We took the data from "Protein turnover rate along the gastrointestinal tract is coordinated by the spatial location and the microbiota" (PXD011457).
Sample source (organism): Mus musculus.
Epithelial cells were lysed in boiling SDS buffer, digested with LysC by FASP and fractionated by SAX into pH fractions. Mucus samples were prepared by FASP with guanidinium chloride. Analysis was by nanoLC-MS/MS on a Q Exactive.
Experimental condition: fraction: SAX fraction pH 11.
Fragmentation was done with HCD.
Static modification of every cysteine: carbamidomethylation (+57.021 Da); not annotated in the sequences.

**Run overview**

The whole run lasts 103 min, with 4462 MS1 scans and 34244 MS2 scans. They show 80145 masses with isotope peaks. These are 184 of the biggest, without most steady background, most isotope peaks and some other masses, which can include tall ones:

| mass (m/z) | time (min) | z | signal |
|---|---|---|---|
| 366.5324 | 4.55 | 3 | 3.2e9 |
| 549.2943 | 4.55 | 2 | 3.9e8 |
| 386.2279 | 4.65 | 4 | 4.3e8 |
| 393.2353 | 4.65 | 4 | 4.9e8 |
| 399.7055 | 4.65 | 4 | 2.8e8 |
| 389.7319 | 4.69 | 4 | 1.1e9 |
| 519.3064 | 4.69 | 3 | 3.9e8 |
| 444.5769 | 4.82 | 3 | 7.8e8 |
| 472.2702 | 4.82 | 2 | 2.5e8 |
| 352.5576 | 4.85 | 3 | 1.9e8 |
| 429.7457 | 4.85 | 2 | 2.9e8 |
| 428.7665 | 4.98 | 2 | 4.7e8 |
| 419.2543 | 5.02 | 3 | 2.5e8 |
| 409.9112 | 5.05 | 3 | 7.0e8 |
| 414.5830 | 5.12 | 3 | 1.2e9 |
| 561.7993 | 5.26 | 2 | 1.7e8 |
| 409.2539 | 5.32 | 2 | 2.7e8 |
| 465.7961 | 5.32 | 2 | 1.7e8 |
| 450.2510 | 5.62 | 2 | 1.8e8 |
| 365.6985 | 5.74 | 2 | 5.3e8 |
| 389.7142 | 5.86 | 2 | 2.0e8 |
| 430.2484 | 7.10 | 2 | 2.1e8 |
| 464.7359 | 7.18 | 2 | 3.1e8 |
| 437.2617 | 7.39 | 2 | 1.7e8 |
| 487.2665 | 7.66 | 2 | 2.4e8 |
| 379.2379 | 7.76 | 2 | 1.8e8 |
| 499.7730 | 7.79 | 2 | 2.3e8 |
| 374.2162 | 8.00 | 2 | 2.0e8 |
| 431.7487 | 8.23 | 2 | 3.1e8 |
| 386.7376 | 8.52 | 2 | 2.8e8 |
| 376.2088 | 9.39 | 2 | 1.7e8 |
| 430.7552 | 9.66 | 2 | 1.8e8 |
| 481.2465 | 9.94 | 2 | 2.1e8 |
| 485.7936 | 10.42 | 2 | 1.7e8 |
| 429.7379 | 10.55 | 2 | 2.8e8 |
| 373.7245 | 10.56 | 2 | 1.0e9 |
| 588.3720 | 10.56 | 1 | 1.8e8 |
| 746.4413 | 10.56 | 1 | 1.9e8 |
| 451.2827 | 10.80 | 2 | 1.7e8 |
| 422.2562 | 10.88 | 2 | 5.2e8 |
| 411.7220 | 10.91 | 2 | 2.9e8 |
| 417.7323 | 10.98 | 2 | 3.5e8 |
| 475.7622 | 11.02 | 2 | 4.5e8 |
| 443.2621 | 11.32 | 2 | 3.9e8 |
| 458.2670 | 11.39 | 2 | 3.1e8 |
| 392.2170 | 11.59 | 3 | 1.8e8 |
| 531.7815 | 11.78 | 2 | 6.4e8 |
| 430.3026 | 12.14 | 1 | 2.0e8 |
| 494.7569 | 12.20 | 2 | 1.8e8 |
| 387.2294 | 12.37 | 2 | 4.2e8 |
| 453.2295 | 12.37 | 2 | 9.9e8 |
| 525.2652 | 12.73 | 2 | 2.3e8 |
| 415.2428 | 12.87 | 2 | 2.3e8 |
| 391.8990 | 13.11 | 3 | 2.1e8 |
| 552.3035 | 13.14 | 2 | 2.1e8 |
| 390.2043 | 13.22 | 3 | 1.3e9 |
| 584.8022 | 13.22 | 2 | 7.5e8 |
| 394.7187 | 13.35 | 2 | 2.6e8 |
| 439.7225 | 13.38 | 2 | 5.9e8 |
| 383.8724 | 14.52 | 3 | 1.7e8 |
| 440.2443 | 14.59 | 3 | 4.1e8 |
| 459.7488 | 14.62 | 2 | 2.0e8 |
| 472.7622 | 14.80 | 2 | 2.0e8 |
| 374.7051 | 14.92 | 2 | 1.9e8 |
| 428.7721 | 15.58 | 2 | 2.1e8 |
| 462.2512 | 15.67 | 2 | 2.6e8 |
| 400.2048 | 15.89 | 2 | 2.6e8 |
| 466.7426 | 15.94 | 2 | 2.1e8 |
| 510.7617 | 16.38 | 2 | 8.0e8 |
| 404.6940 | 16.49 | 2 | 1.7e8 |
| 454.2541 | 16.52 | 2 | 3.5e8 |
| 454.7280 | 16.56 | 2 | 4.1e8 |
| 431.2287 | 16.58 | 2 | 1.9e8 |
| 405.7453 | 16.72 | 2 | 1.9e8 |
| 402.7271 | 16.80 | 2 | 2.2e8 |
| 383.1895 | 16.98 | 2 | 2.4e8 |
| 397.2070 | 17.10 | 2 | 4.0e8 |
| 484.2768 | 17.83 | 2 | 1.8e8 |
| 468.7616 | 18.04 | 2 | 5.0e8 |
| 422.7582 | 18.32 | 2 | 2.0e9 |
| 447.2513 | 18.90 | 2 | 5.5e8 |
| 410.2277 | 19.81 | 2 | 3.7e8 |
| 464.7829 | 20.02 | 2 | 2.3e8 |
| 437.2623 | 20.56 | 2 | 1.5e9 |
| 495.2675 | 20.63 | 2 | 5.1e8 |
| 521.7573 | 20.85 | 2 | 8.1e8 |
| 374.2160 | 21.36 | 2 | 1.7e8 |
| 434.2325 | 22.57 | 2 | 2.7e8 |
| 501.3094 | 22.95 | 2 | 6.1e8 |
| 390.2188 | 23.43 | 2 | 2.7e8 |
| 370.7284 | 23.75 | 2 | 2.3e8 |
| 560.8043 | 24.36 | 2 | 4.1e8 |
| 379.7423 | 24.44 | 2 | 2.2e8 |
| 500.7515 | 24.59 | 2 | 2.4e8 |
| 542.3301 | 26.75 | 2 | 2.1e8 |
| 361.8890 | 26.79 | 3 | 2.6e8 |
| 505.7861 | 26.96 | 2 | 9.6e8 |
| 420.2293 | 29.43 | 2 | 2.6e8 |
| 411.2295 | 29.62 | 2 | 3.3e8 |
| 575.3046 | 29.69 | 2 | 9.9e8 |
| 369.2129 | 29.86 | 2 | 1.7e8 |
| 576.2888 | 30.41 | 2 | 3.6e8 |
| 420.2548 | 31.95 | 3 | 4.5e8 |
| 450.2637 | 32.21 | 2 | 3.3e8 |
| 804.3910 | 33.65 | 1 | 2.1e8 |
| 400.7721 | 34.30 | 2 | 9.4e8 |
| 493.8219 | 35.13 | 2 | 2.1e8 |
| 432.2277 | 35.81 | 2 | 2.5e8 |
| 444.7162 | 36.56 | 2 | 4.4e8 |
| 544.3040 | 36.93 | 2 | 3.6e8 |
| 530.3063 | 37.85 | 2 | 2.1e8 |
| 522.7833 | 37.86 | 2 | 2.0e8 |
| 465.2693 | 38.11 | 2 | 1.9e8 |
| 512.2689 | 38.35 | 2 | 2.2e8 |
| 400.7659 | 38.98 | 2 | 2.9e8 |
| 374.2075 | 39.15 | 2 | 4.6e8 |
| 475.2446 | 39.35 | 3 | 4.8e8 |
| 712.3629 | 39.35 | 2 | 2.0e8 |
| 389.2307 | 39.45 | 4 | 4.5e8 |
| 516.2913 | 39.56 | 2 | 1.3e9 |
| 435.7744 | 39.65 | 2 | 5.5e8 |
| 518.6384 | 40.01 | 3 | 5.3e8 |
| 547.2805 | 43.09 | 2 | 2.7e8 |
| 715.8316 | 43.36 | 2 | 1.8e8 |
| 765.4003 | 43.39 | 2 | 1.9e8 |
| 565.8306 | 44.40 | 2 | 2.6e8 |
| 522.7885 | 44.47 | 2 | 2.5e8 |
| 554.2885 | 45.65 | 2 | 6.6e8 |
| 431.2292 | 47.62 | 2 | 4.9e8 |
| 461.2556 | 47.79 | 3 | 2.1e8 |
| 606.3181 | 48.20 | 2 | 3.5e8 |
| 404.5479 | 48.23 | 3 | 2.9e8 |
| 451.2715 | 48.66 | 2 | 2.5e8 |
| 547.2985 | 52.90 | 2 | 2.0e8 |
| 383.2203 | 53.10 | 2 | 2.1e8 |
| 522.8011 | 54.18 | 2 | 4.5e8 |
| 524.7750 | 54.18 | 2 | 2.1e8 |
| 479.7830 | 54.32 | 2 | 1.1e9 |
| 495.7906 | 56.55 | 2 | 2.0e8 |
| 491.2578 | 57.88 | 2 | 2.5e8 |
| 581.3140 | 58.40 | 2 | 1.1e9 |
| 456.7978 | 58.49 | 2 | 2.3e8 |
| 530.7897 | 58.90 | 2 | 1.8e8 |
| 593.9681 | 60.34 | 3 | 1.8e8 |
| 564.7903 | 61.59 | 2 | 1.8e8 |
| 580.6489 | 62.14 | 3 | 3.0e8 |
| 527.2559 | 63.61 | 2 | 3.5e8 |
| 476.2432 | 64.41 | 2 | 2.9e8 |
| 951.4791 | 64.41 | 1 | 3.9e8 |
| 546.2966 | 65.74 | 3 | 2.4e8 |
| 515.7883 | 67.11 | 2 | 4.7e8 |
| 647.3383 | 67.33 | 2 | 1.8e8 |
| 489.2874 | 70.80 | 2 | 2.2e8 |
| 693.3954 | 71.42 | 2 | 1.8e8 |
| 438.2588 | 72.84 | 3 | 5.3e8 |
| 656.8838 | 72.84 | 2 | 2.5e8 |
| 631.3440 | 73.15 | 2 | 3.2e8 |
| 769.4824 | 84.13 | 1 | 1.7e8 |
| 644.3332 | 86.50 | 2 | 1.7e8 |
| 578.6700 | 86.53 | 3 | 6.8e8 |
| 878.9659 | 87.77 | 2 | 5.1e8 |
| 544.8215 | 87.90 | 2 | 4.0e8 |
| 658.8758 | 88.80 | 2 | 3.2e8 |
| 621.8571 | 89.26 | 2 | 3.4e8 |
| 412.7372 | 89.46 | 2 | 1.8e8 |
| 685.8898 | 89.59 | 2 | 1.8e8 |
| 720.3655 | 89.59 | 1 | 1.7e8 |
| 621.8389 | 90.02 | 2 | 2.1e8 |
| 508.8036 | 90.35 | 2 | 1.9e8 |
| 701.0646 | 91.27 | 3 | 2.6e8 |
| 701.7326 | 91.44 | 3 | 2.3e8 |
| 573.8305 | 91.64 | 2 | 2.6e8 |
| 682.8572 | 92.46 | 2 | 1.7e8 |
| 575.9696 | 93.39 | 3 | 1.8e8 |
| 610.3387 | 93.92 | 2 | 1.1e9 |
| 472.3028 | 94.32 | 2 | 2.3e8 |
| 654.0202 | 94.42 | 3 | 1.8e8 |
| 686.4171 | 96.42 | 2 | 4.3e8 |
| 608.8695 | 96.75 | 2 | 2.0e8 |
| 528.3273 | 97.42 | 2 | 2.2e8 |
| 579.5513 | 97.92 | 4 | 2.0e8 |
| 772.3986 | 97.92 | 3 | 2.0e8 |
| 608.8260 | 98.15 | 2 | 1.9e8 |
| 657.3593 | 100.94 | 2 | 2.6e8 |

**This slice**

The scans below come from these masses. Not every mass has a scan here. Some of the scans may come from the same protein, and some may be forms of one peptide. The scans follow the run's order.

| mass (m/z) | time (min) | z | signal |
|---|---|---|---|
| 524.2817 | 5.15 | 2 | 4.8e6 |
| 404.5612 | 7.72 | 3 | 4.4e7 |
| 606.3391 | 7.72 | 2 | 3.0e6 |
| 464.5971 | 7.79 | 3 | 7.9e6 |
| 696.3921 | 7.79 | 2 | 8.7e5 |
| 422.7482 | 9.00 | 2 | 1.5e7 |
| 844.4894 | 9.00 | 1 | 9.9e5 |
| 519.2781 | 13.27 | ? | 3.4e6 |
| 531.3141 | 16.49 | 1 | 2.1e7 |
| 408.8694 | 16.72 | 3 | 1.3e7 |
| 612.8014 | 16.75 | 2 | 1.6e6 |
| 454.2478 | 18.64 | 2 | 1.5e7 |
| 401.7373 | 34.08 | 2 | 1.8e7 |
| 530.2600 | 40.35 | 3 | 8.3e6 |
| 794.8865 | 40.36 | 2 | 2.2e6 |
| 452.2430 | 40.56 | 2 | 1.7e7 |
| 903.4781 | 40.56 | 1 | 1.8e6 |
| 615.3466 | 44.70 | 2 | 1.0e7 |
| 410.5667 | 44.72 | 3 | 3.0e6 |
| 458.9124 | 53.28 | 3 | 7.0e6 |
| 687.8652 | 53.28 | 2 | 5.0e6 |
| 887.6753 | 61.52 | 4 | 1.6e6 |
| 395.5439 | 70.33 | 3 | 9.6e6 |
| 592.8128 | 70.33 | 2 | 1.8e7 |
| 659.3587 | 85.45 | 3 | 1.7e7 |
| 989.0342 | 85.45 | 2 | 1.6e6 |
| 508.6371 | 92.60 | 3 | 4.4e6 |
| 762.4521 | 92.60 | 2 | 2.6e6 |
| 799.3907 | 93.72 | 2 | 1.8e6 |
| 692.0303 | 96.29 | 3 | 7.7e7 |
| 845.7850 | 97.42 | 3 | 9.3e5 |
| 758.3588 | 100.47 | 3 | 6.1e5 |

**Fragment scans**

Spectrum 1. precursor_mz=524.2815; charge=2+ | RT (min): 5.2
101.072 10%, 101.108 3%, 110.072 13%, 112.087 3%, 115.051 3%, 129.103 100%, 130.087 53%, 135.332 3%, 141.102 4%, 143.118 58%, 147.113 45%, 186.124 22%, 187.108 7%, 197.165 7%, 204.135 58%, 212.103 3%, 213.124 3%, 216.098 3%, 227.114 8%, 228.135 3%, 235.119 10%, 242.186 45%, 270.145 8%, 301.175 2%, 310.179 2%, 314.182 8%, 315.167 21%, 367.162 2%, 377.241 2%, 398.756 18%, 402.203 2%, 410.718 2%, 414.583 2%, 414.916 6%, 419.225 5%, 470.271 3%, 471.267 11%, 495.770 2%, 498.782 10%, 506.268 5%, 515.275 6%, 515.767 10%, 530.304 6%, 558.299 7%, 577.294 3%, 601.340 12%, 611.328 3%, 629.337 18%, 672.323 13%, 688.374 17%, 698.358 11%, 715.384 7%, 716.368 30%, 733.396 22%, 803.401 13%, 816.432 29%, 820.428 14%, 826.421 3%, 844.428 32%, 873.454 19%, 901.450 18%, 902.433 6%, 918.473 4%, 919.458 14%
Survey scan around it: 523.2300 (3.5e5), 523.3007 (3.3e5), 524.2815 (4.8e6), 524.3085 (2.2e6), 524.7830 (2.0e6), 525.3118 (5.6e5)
Suggested sequence: GGISRSASQGK
Posterior probability: 0.99
Other contenders: nothing close
Annotation: 101.072 is imm. Q; 101.108 is imm. K; 112.087 is imm. R-NH3; 115.051 is b2; 129.103 is y1-H2O; 130.087 is y1-NH3; 147.113 is y1; 186.124 is y2-H2O; 187.108 is y2-NH3; 204.135 is y2; 216.098 is int. SQ; 228.135 is b3; 314.182 is y3-H2O; 315.167 is b4; 402.203 is y4-NH3; 410.718 is y8²⁺; 419.225 is y4; 471.267 is b5; 495.770 is y10²⁺; 515.275 is parent-H2O²⁺; 515.767 is parent-NH3²⁺; 530.304 is a6; 558.299 is b6; 577.294 is y6; 601.340 is a7; 611.328 is b7-H2O; 629.337 is b7; 688.374 is a8; 698.358 is b8-H2O; 715.384 is y7-H2O; 716.368 is b8; 733.396 is y7; 803.401 is y8-NH3; 816.432 is a9; 820.428 is y8; 826.421 is b9-H2O; 844.428 is b9; 873.454 is a10; 901.450 is b10

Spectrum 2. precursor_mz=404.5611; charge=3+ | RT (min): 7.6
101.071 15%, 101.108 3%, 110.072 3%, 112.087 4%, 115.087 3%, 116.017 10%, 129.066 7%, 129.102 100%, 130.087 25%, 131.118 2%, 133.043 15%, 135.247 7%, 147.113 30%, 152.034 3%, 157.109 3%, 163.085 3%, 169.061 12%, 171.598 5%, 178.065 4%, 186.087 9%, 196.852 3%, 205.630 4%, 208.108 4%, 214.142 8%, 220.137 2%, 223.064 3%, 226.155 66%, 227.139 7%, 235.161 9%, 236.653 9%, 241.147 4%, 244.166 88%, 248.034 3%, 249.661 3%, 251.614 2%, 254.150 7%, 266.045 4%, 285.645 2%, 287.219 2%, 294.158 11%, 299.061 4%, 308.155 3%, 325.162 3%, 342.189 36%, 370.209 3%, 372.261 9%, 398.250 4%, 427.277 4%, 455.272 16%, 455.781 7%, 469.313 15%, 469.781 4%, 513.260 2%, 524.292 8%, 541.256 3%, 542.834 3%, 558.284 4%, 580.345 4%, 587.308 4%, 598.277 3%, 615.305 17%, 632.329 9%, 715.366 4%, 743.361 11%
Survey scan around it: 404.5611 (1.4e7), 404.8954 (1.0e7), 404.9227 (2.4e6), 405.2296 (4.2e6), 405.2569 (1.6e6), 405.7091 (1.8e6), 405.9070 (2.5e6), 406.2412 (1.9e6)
Suggested sequence: GQRLCQPKPK
Posterior probability: 0.99
Other contenders: nothing close
Annotation: 101.071 is imm. Q; 101.108 is imm. K; 112.087 is imm. R-NH3; 129.102 is y1-H2O; 130.087 is y1-NH3; 133.043 is imm. C(cam); 147.113 is y1; 163.085 is b3-NH3²⁺; 169.061 is b2-NH3; 171.598 is b3²⁺; 186.087 is b2; 226.155 is y2-H2O; 227.139 is y2-NH3; 235.161 is y4²⁺; 244.166 is y2; 308.155 is b5²⁺; 325.162 is b3-NH3; 342.189 is b3; 372.261 is y3; 398.250 is int. QRL; 427.277 is a4; 455.272 is b4; 469.313 is y4; 558.284 is int. QRLC; 580.345 is y5-NH3; 587.308 is a5; 598.277 is b5-NH3; 615.305 is b5; 715.366 is a6; 743.361 is b6

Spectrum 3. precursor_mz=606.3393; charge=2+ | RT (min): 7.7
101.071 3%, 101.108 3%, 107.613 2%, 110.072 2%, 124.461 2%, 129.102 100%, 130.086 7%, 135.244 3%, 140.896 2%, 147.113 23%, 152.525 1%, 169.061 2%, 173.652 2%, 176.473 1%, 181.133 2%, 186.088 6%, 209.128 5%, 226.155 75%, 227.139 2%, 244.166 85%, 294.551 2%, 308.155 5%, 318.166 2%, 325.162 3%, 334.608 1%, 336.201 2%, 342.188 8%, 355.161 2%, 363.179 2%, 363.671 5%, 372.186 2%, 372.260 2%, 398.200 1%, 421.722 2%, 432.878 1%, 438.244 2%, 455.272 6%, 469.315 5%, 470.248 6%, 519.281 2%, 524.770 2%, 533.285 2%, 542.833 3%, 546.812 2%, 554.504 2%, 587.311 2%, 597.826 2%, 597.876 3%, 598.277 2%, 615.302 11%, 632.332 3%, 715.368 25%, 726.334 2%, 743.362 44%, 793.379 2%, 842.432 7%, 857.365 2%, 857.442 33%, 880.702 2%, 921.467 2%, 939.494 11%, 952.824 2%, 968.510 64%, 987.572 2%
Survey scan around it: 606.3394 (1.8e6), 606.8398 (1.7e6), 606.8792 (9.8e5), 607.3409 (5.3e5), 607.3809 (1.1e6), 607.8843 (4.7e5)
The same neutral mass as scan 2, at another charge and at about the same time. The peaks in common include scan 2's b4, b5, b5²⁺, b6, y1, y2, y3 and y4.
Suggested sequence: GQRLCQPKPK
Posterior probability: 0.99
Other contenders: nothing close
Annotation: 101.071 is imm. Q; 101.108 is imm. K; 129.102 is y1-H2O; 130.086 is y1-NH3; 147.113 is y1; 169.061 is b2-NH3; 186.088 is b2; 226.155 is y2-H2O; 227.139 is y2-NH3; 244.166 is y2; 308.155 is b5²⁺; 325.162 is b3-NH3; 342.188 is b3; 363.179 is b6-H2O²⁺; 363.671 is b6-NH3²⁺; 372.186 is b6²⁺; 372.260 is y3; 438.244 is b4-NH3; 455.272 is b4; 469.315 is y4; 524.770 is b9-NH3²⁺; 533.285 is b9²⁺; 587.311 is a5; 597.826 is parent-NH3²⁺; 598.277 is b5-NH3; 615.302 is b5; 715.368 is a6; 726.334 is b6-NH3; 743.362 is b6; 968.510 is b8

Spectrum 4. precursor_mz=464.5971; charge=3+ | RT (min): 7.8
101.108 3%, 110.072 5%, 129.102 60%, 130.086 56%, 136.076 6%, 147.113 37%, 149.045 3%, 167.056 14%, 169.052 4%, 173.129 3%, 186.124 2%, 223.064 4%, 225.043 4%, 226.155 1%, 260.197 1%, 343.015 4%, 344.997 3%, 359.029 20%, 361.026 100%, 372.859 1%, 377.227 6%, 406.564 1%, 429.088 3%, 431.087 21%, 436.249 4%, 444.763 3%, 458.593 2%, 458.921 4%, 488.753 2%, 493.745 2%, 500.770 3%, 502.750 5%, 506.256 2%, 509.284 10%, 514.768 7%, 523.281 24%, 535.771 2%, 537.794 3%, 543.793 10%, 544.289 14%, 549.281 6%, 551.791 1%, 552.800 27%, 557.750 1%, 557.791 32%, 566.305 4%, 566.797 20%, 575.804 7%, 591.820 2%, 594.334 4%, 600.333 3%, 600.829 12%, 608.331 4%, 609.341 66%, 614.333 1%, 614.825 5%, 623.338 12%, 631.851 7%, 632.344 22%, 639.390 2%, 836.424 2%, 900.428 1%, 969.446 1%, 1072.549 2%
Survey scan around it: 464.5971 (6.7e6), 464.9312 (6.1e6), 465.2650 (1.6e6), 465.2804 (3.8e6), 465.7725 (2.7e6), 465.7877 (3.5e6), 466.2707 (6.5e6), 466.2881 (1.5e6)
Suggested sequence: KPRSQRYESLK
Posterior probability: 0.99
Other contenders: nothing close
Annotation: 101.108 is a1; 129.102 is y1-H2O; 130.086 is y1-NH3; 136.076 is imm. Y; 147.113 is y1; 226.155 is b2; 260.197 is y2; 377.227 is b6²⁺; 458.593 is parent-H2O³⁺; 458.921 is parent-NH3³⁺; 514.768 is b8-NH3²⁺; 523.281 is b8²⁺; 557.791 is b9-H2O²⁺; 566.797 is b9²⁺; 614.333 is b10-H2O²⁺; 614.825 is b10-NH3²⁺; 623.338 is b10²⁺; 632.344 is y10²⁺

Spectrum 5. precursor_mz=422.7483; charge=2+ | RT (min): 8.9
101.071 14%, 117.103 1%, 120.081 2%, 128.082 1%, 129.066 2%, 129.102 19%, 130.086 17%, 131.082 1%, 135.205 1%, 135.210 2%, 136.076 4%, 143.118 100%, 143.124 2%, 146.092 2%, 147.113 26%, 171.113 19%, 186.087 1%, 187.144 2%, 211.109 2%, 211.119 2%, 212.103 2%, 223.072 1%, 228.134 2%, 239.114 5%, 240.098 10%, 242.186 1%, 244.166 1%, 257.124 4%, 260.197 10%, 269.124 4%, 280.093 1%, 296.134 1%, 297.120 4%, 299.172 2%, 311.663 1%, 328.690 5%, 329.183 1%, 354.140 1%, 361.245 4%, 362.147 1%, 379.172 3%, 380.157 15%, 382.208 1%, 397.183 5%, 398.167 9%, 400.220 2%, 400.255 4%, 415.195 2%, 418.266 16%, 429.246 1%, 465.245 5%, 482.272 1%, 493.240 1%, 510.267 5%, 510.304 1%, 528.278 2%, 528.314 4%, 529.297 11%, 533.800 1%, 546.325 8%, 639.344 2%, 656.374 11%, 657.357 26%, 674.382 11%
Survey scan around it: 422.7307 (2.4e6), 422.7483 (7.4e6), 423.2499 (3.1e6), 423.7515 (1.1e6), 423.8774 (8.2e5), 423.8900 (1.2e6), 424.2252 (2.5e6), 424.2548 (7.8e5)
Suggested sequence: AVQQGTIK
Posterior probability: 0.99
Other contenders: nothing close
Annotation: 101.071 is imm. Q; 129.102 is y1-H2O; 130.086 is y1-NH3; 143.118 is a2; 147.113 is y1; 171.113 is b2; 186.087 is int. QG; 228.134 is int. VQ; 242.186 is y2-H2O; 257.124 is int. QQ; 260.197 is y2; 299.172 is b3; 328.690 is y6-H2O²⁺; 329.183 is y6-NH3²⁺; 361.245 is y3; 400.220 is int. QGTI; 400.255 is y4-H2O; 415.195 is int. QQGT; 418.266 is y4; 528.314 is y5-H2O; 529.297 is y5-NH3; 546.325 is y5; 656.374 is y6-H2O; 657.357 is y6-NH3; 674.382 is y6

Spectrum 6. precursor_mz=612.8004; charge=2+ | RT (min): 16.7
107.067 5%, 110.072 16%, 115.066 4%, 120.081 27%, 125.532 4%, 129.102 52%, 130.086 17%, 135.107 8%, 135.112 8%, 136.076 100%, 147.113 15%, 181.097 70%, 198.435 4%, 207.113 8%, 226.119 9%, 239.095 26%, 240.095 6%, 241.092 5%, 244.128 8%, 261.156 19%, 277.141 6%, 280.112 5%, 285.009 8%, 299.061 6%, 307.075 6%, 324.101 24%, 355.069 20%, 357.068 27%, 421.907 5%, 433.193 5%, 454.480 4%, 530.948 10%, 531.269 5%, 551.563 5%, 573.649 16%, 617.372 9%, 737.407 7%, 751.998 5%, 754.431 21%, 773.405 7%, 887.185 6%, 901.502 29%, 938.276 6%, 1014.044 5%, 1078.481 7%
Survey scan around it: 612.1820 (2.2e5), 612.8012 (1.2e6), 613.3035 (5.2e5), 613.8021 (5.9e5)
Suggested sequence: YCFHRTVNK
Posterior probability: 0.99
Other contenders: nothing close
Annotation: 110.072 is imm. H; 120.081 is imm. F; 129.102 is y1-H2O; 130.086 is y1-NH3; 136.076 is imm. Y; 147.113 is y1; 244.128 is y2-NH3; 261.156 is y2; 324.101 is b2; 433.193 is b6²⁺; 531.269 is y8²⁺; 617.372 is y5; 737.407 is y6-NH3; 754.431 is y6; 901.502 is y7; 1078.481 is b8

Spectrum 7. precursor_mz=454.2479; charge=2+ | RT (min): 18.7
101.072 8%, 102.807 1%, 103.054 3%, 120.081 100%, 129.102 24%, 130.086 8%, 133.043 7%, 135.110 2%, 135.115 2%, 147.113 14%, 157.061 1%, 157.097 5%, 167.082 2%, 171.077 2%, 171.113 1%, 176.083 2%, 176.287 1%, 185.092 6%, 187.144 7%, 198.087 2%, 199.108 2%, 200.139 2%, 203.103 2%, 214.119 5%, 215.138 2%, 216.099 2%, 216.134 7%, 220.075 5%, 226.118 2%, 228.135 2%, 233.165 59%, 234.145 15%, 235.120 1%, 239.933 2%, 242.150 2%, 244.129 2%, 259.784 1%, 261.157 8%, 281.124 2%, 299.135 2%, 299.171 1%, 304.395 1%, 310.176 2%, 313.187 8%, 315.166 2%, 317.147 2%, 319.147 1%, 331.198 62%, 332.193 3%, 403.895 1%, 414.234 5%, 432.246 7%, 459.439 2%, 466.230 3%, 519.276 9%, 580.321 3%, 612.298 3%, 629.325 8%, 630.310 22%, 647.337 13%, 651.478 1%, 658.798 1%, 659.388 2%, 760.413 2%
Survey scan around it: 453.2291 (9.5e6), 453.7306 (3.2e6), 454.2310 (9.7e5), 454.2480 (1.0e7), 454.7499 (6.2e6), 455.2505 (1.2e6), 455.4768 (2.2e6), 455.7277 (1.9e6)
Suggested sequence: FIQSTPSK
Posterior probability: 0.99
Other contenders: nothing close
Annotation: 101.072 is imm. Q; 120.081 is imm. F; 129.102 is y1-H2O; 130.086 is y1-NH3; 147.113 is y1; 157.097 is int. PS-CO; 167.082 is int. PS-H2O; 171.113 is int. TP-CO; 185.092 is int. PS; 198.087 is int. QS-H2O; 199.108 is int. TP; 216.099 is int. QS; 216.134 is y2-H2O; 233.165 is a2; 234.145 is y2; 242.150 is int. IQ; 261.157 is b2; 299.135 is int. QST-H2O; 313.187 is y3-H2O; 315.166 is y6-H2O²⁺; 317.147 is int. QST; 331.198 is y3; 414.234 is y4-H2O; 432.246 is y4; 519.276 is y5; 629.325 is y6-H2O; 630.310 is y6-NH3; 647.337 is y6; 760.413 is y7

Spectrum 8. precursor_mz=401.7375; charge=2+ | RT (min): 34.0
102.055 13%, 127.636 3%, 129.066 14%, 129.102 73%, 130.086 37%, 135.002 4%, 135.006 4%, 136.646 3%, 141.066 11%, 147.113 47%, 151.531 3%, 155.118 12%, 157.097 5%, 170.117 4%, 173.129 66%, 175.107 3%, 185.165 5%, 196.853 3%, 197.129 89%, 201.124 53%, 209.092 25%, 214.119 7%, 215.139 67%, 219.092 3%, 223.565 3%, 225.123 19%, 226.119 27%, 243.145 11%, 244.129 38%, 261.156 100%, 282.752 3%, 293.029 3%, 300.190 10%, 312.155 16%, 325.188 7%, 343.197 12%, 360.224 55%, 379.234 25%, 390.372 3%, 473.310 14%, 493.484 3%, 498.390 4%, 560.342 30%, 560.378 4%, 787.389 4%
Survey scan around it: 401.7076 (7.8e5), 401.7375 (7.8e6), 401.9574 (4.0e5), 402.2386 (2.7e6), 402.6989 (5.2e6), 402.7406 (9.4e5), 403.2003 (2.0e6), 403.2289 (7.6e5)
Suggested sequence: ELSLVNK
Posterior probability: 0.90
Other contenders: nothing close
Annotation: 102.055 is a1; 129.102 is y1-H2O; 130.086 is y1-NH3; 147.113 is y1; 173.129 is int. LS-CO; 201.124 is int. LS; 214.119 is int. VN; 215.139 is a2; 225.123 is b2-H2O; 243.145 is y2-H2O; 244.129 is y2-NH3; 261.156 is y2; 300.190 is int. SLV; 312.155 is b3-H2O; 343.197 is y3-NH3; 360.224 is y3; 473.310 is y4; 560.342 is y5

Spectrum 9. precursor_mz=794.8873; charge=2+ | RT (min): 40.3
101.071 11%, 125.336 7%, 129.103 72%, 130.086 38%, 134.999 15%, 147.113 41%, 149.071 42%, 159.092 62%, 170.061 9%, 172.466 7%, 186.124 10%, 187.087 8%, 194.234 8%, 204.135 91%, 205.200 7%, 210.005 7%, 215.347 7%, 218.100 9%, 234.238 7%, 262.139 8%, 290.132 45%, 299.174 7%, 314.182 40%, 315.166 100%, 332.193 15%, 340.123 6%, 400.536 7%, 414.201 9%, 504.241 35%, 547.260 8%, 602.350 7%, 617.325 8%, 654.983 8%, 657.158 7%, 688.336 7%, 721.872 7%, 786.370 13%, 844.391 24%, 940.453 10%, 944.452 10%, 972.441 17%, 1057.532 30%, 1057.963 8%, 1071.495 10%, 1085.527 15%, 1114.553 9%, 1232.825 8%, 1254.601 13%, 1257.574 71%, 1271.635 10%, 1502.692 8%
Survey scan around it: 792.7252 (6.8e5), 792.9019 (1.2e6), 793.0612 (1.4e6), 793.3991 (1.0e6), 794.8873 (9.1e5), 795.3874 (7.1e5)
Suggested sequence: WMGNRAQQLGDQGK
Posterior probability: 0.99
Other contenders: nothing close
Annotation: 101.071 is imm. Q; 129.103 is y1-H2O; 130.086 is y1-NH3; 147.113 is y1; 159.092 is imm. W; 186.124 is y2-H2O; 204.135 is y2; 290.132 is a2; 314.182 is y3-H2O; 315.166 is y3-NH3; 332.193 is y3; 414.201 is int. QLGD; 504.241 is y5; 617.325 is y6; 786.370 is parent-NH3²⁺; 844.391 is b7; 944.452 is a8; 972.441 is b8; 1057.532 is a9; 1085.527 is b9; 1254.601 is y12-NH3; 1257.574 is b11; 1271.635 is y12

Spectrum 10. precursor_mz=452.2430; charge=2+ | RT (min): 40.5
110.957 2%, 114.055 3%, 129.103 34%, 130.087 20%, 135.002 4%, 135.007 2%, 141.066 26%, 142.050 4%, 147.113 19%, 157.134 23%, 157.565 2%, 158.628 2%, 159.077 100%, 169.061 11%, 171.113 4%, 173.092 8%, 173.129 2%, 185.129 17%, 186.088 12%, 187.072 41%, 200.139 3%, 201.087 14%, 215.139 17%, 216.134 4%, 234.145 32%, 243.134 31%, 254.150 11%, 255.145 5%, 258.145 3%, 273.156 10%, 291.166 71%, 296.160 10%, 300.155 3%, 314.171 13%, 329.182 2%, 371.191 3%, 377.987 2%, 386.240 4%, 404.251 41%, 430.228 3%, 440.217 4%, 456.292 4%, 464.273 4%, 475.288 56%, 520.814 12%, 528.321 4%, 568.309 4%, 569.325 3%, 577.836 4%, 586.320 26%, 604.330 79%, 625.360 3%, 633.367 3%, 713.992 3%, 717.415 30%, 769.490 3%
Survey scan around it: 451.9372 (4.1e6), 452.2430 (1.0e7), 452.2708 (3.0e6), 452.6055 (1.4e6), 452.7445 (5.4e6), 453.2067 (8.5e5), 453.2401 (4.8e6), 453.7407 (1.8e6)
Suggested sequence: DAIEALGSK
Posterior probability: 0.99
Other contenders: nothing close
Annotation: 129.103 is y1-H2O; 130.087 is y1-NH3; 147.113 is y1; 157.134 is int. AI-CO; 159.077 is a2; 169.061 is b2-H2O; 171.113 is int. LG; 173.092 is int. EA-CO; 185.129 is int. AI; 187.072 is b2; 201.087 is int. EA; 215.139 is int. IE-CO; 216.134 is y2-H2O; 234.145 is y2; 243.134 is int. IE; 258.145 is int. LGS; 273.156 is y3-H2O; 291.166 is y3; 296.160 is int. AIE-H2O; 300.155 is b3; 314.171 is int. AIE; 329.182 is int. ALGS; 371.191 is int. EALG; 386.240 is y4-H2O; 404.251 is y4; 475.288 is y5; 586.320 is y6-H2O; 604.330 is y6; 717.415 is y7

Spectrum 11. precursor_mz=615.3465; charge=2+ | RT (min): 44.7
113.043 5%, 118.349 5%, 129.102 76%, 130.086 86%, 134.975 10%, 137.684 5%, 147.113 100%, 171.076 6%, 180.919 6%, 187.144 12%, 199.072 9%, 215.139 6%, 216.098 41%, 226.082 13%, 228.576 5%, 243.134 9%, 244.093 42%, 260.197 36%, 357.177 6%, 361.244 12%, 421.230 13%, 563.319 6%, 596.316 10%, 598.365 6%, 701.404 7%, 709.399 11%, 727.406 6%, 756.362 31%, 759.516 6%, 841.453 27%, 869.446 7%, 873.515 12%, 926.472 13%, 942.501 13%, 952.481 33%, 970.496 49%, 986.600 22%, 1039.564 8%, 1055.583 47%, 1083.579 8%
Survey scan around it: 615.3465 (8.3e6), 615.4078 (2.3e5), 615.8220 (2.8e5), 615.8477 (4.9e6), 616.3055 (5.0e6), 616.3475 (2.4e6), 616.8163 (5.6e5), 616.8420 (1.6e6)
Suggested sequence: NELERNITIK
Posterior probability: 0.99
Other contenders: nothing close
Annotation: 129.102 is y1-H2O; 130.086 is y1-NH3; 147.113 is y1; 187.144 is int. IT-CO; 215.139 is int. IT; 216.098 is a2; 226.082 is b2-H2O; 243.134 is int. EL; 244.093 is b2; 260.197 is y2; 357.177 is b3; 361.244 is y3; 756.362 is b6; 841.453 is a7; 869.446 is b7; 873.515 is y7; 942.501 is a8; 952.481 is b8-H2O; 970.496 is b8; 986.600 is y8; 1055.583 is a9; 1083.579 is b9

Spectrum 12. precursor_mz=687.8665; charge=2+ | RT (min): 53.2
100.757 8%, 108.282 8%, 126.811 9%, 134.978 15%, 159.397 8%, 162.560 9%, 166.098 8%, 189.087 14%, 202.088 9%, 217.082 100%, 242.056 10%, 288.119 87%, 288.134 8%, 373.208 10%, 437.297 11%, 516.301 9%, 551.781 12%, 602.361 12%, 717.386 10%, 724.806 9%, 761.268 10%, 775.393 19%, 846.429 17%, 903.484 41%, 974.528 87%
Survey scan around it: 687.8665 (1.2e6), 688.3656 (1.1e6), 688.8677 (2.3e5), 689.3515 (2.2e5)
Suggested sequence: SEAIASVDDAIRK
Posterior probability: 0.99
Other contenders: nothing close
Annotation: 189.087 is a2; 217.082 is b2; 288.119 is b3; 602.361 is y5; 717.386 is y6; 903.484 is y8; 974.528 is y9

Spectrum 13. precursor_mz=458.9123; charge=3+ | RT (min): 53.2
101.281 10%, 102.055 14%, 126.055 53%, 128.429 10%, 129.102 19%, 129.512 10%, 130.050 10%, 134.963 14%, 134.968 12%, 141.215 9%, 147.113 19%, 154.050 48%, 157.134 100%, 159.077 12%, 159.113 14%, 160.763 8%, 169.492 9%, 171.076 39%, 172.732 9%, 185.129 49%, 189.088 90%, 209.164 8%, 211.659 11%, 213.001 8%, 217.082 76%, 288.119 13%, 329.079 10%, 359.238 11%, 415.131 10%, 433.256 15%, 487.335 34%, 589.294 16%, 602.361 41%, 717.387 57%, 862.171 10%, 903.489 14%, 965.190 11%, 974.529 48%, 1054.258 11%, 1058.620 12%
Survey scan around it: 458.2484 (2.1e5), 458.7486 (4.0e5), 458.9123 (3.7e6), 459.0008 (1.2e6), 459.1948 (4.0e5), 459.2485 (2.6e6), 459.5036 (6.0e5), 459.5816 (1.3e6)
Same neutral mass as scan 12, at another charge and at about the same time. Shared peaks include scan 12's b2, b3, y5, y6, y8 and y9.
Suggested sequence: SEAIASVDDAIRK
Posterior probability: 0.99
Other contenders: nothing close
Annotation: 102.055 is imm. E; 129.102 is y1-H2O; 147.113 is y1; 157.134 is int. AI-CO; 159.077 is int. AS; 185.129 is int. AI; 189.088 is a2; 217.082 is b2; 288.119 is b3; 487.335 is y4; 602.361 is y5; 717.387 is y6; 903.489 is y8; 974.529 is y9

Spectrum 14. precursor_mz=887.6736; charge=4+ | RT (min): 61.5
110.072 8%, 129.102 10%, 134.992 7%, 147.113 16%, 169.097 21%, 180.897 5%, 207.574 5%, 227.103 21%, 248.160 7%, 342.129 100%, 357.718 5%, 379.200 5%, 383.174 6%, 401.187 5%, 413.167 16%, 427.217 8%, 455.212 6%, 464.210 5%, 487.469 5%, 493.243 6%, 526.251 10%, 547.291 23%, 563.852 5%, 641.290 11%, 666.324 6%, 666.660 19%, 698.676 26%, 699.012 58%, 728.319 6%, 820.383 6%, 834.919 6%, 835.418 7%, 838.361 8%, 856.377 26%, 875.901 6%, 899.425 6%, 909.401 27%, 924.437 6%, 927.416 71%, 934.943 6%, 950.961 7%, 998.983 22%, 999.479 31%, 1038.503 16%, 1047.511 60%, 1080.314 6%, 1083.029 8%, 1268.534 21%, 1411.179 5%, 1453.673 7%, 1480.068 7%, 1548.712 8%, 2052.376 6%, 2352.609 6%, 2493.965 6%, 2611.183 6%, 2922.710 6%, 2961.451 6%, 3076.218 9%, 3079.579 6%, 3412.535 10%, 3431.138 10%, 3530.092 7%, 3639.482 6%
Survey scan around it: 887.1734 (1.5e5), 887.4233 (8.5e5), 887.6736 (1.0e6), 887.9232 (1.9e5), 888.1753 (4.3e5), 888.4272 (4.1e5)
Suggested sequence: HSLSSESQAPEDIAPPGSSPHANRGYQPTPAMTK at M+2
Posterior probability: 0.90
Other contenders: nothing close
Annotation: 110.072 is imm. H; 129.102 is y1-H2O; 147.113 is y1; 169.097 is int. AP; 227.103 is int. PE; 248.160 is y2; 342.129 is int. PED; 379.200 is y3; 401.187 is int. TPAM; 413.167 is int. APED; 455.212 is int. PEDI; 464.210 is b9²⁺; 526.251 is int. PEDIA; 547.291 is y5; 641.290 is b6; 666.324 is y19³⁺; 666.660 is y19³⁺ isotope; 698.676 is y20³⁺; 699.012 is y20³⁺ isotope; 728.319 is b7; 834.919 is y15²⁺; 835.418 is y15²⁺ isotope; 838.361 is b8-H2O; 856.377 is b8; 899.425 is a9; 909.401 is b9-H2O; 927.416 is b9; 998.983 is y19²⁺; 999.479 is y19²⁺ isotope; 1038.503 is y20-H2O²⁺; 1047.511 is y20²⁺; 1083.029 is y21²⁺; 1268.534 is b12; 1548.712 is b30²⁺

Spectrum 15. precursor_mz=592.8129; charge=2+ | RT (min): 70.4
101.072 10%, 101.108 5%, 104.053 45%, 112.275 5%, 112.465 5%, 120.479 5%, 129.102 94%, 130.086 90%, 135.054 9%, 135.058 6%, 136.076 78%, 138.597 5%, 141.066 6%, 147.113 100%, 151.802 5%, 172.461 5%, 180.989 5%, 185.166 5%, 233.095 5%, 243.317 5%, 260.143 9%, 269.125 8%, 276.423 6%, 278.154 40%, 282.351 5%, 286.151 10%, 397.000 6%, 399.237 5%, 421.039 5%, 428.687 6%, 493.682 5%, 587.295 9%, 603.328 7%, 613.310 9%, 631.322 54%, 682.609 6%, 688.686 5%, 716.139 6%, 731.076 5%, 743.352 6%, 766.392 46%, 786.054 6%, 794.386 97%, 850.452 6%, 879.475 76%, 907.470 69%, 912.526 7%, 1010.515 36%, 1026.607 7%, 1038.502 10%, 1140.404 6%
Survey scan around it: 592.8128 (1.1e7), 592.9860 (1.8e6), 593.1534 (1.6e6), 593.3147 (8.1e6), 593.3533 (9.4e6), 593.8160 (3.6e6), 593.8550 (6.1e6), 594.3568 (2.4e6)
Suggested sequence: ERITMYLMK
Posterior probability: 0.99
Other contenders: nothing close
Annotation: 101.108 is imm. K; 104.053 is imm. M; 129.102 is y1-H2O; 130.086 is y1-NH3; 136.076 is imm. Y; 147.113 is y1; 233.095 is int. TM; 260.143 is y2-H2O; 269.125 is b2-NH3; 278.154 is y2; 286.151 is b2; 399.237 is b3; 603.328 is a5; 613.310 is b5-H2O; 631.322 is b5; 766.392 is a6; 794.386 is b6; 879.475 is a7; 907.470 is b7; 1010.515 is a8; 1038.502 is b8

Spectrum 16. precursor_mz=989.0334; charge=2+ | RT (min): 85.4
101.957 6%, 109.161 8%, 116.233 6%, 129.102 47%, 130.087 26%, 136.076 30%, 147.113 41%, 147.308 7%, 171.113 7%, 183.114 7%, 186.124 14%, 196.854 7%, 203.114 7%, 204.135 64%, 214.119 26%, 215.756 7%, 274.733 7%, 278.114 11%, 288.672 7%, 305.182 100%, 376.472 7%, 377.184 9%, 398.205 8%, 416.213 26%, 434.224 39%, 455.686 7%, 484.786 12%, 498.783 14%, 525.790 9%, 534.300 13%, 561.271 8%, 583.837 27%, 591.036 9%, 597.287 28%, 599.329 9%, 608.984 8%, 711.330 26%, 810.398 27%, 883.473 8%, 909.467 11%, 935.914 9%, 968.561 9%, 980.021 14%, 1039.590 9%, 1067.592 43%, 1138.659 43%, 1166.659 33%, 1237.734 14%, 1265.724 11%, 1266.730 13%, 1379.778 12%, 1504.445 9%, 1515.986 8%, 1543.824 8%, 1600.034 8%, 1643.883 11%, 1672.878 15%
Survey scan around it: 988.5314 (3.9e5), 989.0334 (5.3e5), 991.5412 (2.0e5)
Suggested sequence: TGNVARGINIAVVNYETGK at M+1
Posterior probability: 0.99
Other contenders: nothing close
Annotation: 129.102 is y1-H2O; 130.087 is y1-NH3; 136.076 is imm. Y; 147.113 is y1; 171.113 is int. VA; 186.124 is y2-H2O; 204.135 is y2; 214.119 is int. NV; 278.114 is int. NY; 305.182 is y3; 377.184 is int. VNY; 416.213 is y4-H2O; 434.224 is y4; 498.783 is b10²⁺; 525.790 is b11-NH3²⁺; 534.300 is b11²⁺; 583.837 is b12²⁺; 597.287 is y5; 599.329 is b6; 711.330 is y6; 810.398 is y7; 883.473 is b9; 909.467 is y8; 980.021 is parent-NH3²⁺; 1067.592 is b11; 1166.659 is b12; 1237.734 is a13; 1265.724 is b13; 1266.730 is b13 isotope; 1379.778 is b14

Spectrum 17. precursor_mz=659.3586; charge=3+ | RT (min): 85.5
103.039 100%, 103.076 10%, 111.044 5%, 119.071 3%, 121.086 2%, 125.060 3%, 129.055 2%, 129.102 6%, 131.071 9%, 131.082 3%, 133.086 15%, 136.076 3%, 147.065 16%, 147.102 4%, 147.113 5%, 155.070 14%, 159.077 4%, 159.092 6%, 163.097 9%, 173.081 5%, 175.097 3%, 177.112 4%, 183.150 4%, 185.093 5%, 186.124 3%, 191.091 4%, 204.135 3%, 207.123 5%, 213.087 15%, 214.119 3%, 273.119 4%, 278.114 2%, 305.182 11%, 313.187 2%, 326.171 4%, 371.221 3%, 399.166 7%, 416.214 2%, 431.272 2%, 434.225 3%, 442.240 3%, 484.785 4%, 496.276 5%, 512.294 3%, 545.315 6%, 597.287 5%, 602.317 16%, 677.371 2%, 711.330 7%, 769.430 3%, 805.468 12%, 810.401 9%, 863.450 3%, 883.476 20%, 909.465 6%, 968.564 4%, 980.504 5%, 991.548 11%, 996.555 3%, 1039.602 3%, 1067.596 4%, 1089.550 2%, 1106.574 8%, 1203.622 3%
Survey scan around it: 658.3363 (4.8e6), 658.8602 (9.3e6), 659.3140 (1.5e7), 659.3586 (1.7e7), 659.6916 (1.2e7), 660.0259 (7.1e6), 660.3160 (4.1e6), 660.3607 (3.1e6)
Suggested sequence: TGNVARGINIAVVNYETGK
Posterior probability: 0.99
Other contenders: nothing close
Annotation: 129.102 is y1-H2O; 131.082 is a2; 136.076 is imm. Y; 147.113 is y1; 159.077 is b2; 186.124 is y2-H2O; 204.135 is y2; 273.119 is b3; 305.182 is y3; 313.187 is int. VVN; 416.214 is y4-H2O; 434.225 is y4; 442.240 is b9²⁺; 597.287 is y5; 711.330 is y6; 769.430 is b8; 810.401 is y7; 883.476 is b9; 909.465 is y8; 968.564 is a10; 980.504 is y9; 996.555 is b10; 1039.602 is a11; 1067.596 is b11

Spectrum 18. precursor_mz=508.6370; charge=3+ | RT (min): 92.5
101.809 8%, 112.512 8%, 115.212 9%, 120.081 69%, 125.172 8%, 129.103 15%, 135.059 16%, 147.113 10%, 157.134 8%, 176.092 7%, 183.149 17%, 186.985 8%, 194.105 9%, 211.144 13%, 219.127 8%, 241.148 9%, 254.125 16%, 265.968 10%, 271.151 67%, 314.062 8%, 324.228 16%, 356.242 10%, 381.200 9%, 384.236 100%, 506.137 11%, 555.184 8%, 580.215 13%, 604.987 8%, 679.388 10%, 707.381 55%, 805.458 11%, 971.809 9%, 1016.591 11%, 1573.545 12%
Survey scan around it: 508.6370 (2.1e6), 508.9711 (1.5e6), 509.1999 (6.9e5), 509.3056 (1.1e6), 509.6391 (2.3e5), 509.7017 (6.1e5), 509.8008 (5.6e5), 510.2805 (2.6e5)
Suggested sequence: NRLPPEFSPLIIK
Posterior probability: 0.90
Other contenders: nothing close
Annotation: 120.081 is imm. F; 129.103 is y1-H2O; 147.113 is y1; 183.149 is int. LP-CO; 211.144 is int. LP; 241.148 is b4²⁺; 254.125 is b2-NH3; 271.151 is b2; 324.228 is int. PLI; 356.242 is a3; 384.236 is b3; 679.388 is a6; 707.381 is b6

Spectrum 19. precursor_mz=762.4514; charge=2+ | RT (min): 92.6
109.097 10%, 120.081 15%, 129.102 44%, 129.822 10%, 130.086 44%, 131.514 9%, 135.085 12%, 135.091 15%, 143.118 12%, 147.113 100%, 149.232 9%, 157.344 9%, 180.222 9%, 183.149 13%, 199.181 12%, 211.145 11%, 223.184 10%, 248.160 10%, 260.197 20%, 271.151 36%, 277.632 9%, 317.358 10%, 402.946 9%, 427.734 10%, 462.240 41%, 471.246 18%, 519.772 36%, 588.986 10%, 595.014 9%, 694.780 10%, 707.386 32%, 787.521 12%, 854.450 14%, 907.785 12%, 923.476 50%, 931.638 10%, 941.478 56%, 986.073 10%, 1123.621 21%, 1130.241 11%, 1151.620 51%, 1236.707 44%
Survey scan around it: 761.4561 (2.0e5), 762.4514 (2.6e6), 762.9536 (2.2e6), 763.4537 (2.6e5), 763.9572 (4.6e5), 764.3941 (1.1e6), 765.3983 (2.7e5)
Same neutral mass as scan 18, at another charge and at about the same time. The peaks in common include scan 18's b2, b6 and y1.
Suggested sequence: NRLPPEFSPLIIK
Posterior probability: 0.99
Other contenders: nothing close
Annotation: 120.081 is imm. F; 129.102 is y1-H2O; 130.086 is y1-NH3; 147.113 is y1; 183.149 is int. LP-CO; 211.145 is int. LP; 260.197 is y2; 271.151 is b2; 427.734 is b7²⁺; 462.240 is b8-H2O²⁺; 471.246 is b8²⁺; 519.772 is b9²⁺; 707.386 is b6; 854.450 is b7; 923.476 is b8-H2O; 941.478 is b8; 1123.621 is a10; 1151.620 is b10

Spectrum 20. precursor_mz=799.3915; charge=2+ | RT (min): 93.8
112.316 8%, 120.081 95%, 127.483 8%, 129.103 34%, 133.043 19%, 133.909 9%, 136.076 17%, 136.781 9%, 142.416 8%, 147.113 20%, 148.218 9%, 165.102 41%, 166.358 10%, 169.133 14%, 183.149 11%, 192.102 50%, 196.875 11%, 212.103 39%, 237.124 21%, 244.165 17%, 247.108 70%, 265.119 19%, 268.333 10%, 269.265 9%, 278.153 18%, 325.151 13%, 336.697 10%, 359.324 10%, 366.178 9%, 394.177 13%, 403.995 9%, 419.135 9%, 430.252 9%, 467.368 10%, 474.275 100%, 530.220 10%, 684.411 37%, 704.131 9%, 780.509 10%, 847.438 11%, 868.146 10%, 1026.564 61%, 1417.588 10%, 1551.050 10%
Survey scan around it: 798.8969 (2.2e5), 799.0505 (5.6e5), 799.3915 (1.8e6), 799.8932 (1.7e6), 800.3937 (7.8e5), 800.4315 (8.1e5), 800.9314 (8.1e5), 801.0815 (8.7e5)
Suggested sequence: YTFCPTGSPIPVMK
Posterior probability: 0.90
Other contenders: nothing close
Annotation: 120.081 is imm. F; 129.103 is y1-H2O; 133.043 is imm. C(cam); 136.076 is imm. Y; 147.113 is y1; 237.124 is a2; 247.108 is b2-H2O; 265.119 is b2; 278.153 is y2; 394.177 is b3-H2O; 474.275 is y4; 684.411 is y6; 1026.564 is y10

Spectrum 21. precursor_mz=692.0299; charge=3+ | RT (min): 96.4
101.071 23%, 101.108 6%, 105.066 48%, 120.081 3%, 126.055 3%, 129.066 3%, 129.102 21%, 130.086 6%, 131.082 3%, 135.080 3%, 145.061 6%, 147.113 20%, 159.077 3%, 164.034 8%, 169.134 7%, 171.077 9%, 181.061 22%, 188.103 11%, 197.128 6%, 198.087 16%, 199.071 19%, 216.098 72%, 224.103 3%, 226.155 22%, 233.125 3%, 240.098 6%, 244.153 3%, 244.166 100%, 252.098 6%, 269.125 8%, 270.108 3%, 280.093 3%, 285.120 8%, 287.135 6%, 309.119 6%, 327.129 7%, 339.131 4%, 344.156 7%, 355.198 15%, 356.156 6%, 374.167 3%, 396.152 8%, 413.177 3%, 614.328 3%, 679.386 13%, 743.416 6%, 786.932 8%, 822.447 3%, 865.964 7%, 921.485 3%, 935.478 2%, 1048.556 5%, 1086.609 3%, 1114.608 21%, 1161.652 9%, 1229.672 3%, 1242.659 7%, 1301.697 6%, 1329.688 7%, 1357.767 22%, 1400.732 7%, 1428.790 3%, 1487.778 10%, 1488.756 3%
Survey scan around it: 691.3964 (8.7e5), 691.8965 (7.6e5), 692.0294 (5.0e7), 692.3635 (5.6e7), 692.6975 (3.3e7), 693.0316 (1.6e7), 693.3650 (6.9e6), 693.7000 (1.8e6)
Suggested sequence: SQQSASGAPVLLRQMFEPK
Posterior probability: 0.99
Other contenders: nothing close
Annotation: 101.071 is imm. Q; 101.108 is imm. K; 120.081 is imm. F; 129.066 is int. GA; 129.102 is y1-H2O; 130.086 is y1-NH3; 131.082 is int. SA-CO; 145.061 is int. SG; 147.113 is y1; 159.077 is int. SA; 169.134 is int. PV-CO; 188.103 is a2; 197.128 is int. PV; 198.087 is b2-H2O; 199.071 is b2-NH3; 216.098 is b2; 226.155 is y2-H2O; 244.166 is y2; 269.125 is int. QSA-H2O; 287.135 is int. QSA; 327.129 is b3-NH3; 344.156 is b3; 355.198 is y3-H2O; 374.167 is int. QSAS; 413.177 is b4-H2O; 679.386 is y11²⁺; 743.416 is y13²⁺; 786.932 is y14²⁺; 822.447 is y15²⁺; 865.964 is y16²⁺; 921.485 is y17-NH3²⁺; 935.478 is y7; 1048.556 is y8; 1161.652 is y9; 1357.767 is y11; 1428.790 is y12

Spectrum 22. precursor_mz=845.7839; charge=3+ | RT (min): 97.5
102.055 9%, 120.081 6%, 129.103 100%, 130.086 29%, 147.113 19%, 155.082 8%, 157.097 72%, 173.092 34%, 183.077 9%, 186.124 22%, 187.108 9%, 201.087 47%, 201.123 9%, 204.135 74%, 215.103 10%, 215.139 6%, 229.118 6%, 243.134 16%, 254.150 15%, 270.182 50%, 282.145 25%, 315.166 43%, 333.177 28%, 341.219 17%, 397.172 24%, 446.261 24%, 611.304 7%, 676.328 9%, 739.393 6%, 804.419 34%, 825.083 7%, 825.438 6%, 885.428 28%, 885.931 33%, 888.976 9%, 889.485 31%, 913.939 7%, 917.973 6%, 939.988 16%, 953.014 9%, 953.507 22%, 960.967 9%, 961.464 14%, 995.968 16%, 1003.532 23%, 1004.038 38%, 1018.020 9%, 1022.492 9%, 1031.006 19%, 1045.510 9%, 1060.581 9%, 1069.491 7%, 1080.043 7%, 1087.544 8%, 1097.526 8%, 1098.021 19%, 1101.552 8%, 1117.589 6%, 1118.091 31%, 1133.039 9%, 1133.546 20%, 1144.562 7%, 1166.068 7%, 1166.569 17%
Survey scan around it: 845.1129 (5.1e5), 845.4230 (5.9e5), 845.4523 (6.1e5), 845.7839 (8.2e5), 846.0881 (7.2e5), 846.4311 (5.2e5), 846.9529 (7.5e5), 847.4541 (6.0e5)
Suggested sequence: EAVDLTQTAFVVIARDTRPSSEK at M+2
Posterior probability: 0.90
Other contenders: nothing close
Annotation: 102.055 is a1; 120.081 is imm. F; 129.103 is y1-H2O; 130.086 is y1-NH3; 147.113 is y1; 173.092 is a2; 183.077 is b2-H2O; 201.087 is b2; 282.145 is b3-H2O; 397.172 is b4-H2O; 611.304 is b6-H2O; 804.419 is y7; 888.976 is y16²⁺; 889.485 is y16²⁺ isotope; 953.014 is y17²⁺; 953.507 is y17²⁺ isotope; 1003.532 is y18²⁺; 1004.038 is y18²⁺ isotope; 1117.589 is y20²⁺; 1118.091 is y20²⁺ isotope

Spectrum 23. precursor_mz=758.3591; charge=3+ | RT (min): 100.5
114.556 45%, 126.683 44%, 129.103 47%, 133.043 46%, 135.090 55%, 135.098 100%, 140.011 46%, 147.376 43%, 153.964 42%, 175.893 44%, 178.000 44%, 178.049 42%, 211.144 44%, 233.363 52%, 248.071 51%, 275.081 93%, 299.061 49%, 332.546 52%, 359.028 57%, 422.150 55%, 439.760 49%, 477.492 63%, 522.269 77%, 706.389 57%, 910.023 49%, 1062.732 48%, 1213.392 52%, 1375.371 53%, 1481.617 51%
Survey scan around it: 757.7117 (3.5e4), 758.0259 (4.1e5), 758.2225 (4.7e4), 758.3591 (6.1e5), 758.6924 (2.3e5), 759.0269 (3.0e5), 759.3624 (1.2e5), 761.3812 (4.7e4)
Suggested sequence: CNFLSNCEPLMTVLASCKK at M+1
Posterior probability: 0.60
Other contenders: nothing close
Annotation: 129.103 is y1-H2O; 133.043 is a1; 275.081 is b2; 422.150 is b3; 522.269 is y4; 706.389 is y6

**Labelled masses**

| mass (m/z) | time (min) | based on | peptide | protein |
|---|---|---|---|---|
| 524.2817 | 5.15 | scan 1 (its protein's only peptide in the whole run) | GGISRSASQGK | Znf22 (rests on one peptide) |
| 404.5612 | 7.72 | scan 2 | GQRLCQPKPK | Rpl29 |
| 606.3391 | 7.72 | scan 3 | GQRLCQPKPK | Rpl29 |
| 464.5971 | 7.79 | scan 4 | KPRSQRYESLK | Rpl29 |
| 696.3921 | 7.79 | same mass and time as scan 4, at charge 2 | KPRSQRYESLK | Rpl29 |
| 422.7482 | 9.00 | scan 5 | AVQQGTIK | Scpep1 |
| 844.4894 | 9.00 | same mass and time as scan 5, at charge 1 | AVQQGTIK | Scpep1 |
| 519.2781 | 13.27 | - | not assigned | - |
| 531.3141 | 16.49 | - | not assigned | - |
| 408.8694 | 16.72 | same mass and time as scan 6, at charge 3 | YCFHRTVNK | Pgm2 |
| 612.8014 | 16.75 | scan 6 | YCFHRTVNK | Pgm2 |
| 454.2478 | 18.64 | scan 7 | FIQSTPSK | Fam3b |
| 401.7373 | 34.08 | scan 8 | ELSLVNK | - |
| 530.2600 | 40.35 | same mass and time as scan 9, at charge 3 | WMGNRAQQLGDQGK | Pgm2 |
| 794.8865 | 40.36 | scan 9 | WMGNRAQQLGDQGK | Pgm2 |
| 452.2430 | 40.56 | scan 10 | DAIEALGSK | Fam3b |
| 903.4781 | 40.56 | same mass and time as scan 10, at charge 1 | DAIEALGSK | Fam3b |
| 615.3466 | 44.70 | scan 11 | NELERNITIK | Eif2s3x (or a close relative) |
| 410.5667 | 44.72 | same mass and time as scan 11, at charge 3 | NELERNITIK | Eif2s3x (or a close relative) |
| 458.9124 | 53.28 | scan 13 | SEAIASVDDAIRK | Eps8l2 |
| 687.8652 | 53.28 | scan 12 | SEAIASVDDAIRK | Eps8l2 |
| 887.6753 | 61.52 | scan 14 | HSLSSESQAPEDIAPPGSSPHANRGYQPTPAMTK at M+2 | Eps8l2 |
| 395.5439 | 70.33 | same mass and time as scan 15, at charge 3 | ERITMYLMK | Sqor |
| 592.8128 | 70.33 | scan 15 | ERITMYLMK | Sqor |
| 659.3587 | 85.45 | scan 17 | TGNVARGINIAVVNYETGK | Fam3b |
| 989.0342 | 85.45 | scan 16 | TGNVARGINIAVVNYETGK at M+1 | Fam3b |
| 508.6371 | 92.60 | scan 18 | NRLPPEFSPLIIK | FAM120A |
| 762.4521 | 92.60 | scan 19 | NRLPPEFSPLIIK | FAM120A |
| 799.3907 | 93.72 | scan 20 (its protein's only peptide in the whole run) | YTFCPTGSPIPVMK | Cln5 (rests on one peptide) |
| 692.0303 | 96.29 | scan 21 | SQQSASGAPVLLRQMFEPK | Ethe1 |
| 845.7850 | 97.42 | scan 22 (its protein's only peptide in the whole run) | EAVDLTQTAFVVIARDTRPSSEK at M+2 | Pgm3 (rests on one peptide) |
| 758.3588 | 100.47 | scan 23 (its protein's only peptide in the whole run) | CNFLSNCEPLMTVLASCKK at M+1 (uncertain) | Naip2, if the peptide is right (rests on one peptide) |

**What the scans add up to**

- Scans 2, 3 and 4: 2 peptides of Large ribosomal subunit protein eL29 (Rpl29, P47915). These scans cover residues 23-33 and 113-122 of its 160 residues.
- Scans 6 and 9: 2 peptides of Phosphopentomutase (Pgm2, Q7TSV4). These scans cover residues 244-252 and 412-425 of its 620 residues.
- Scans 7, 10, 16 and 17: 3 peptides of Protein FAM3B (Fam3b, Q9D309). These scans cover residues 102-120, 141-148 and 169-177 of its 235 residues.
- Scans 12, 13 and 14: 2 peptides of Epidermal growth factor receptor kinase substrate 8-like protein 2 (Eps8l2, Q99K30). These scans cover residues 65-77 and 465-498 of its 729 residues.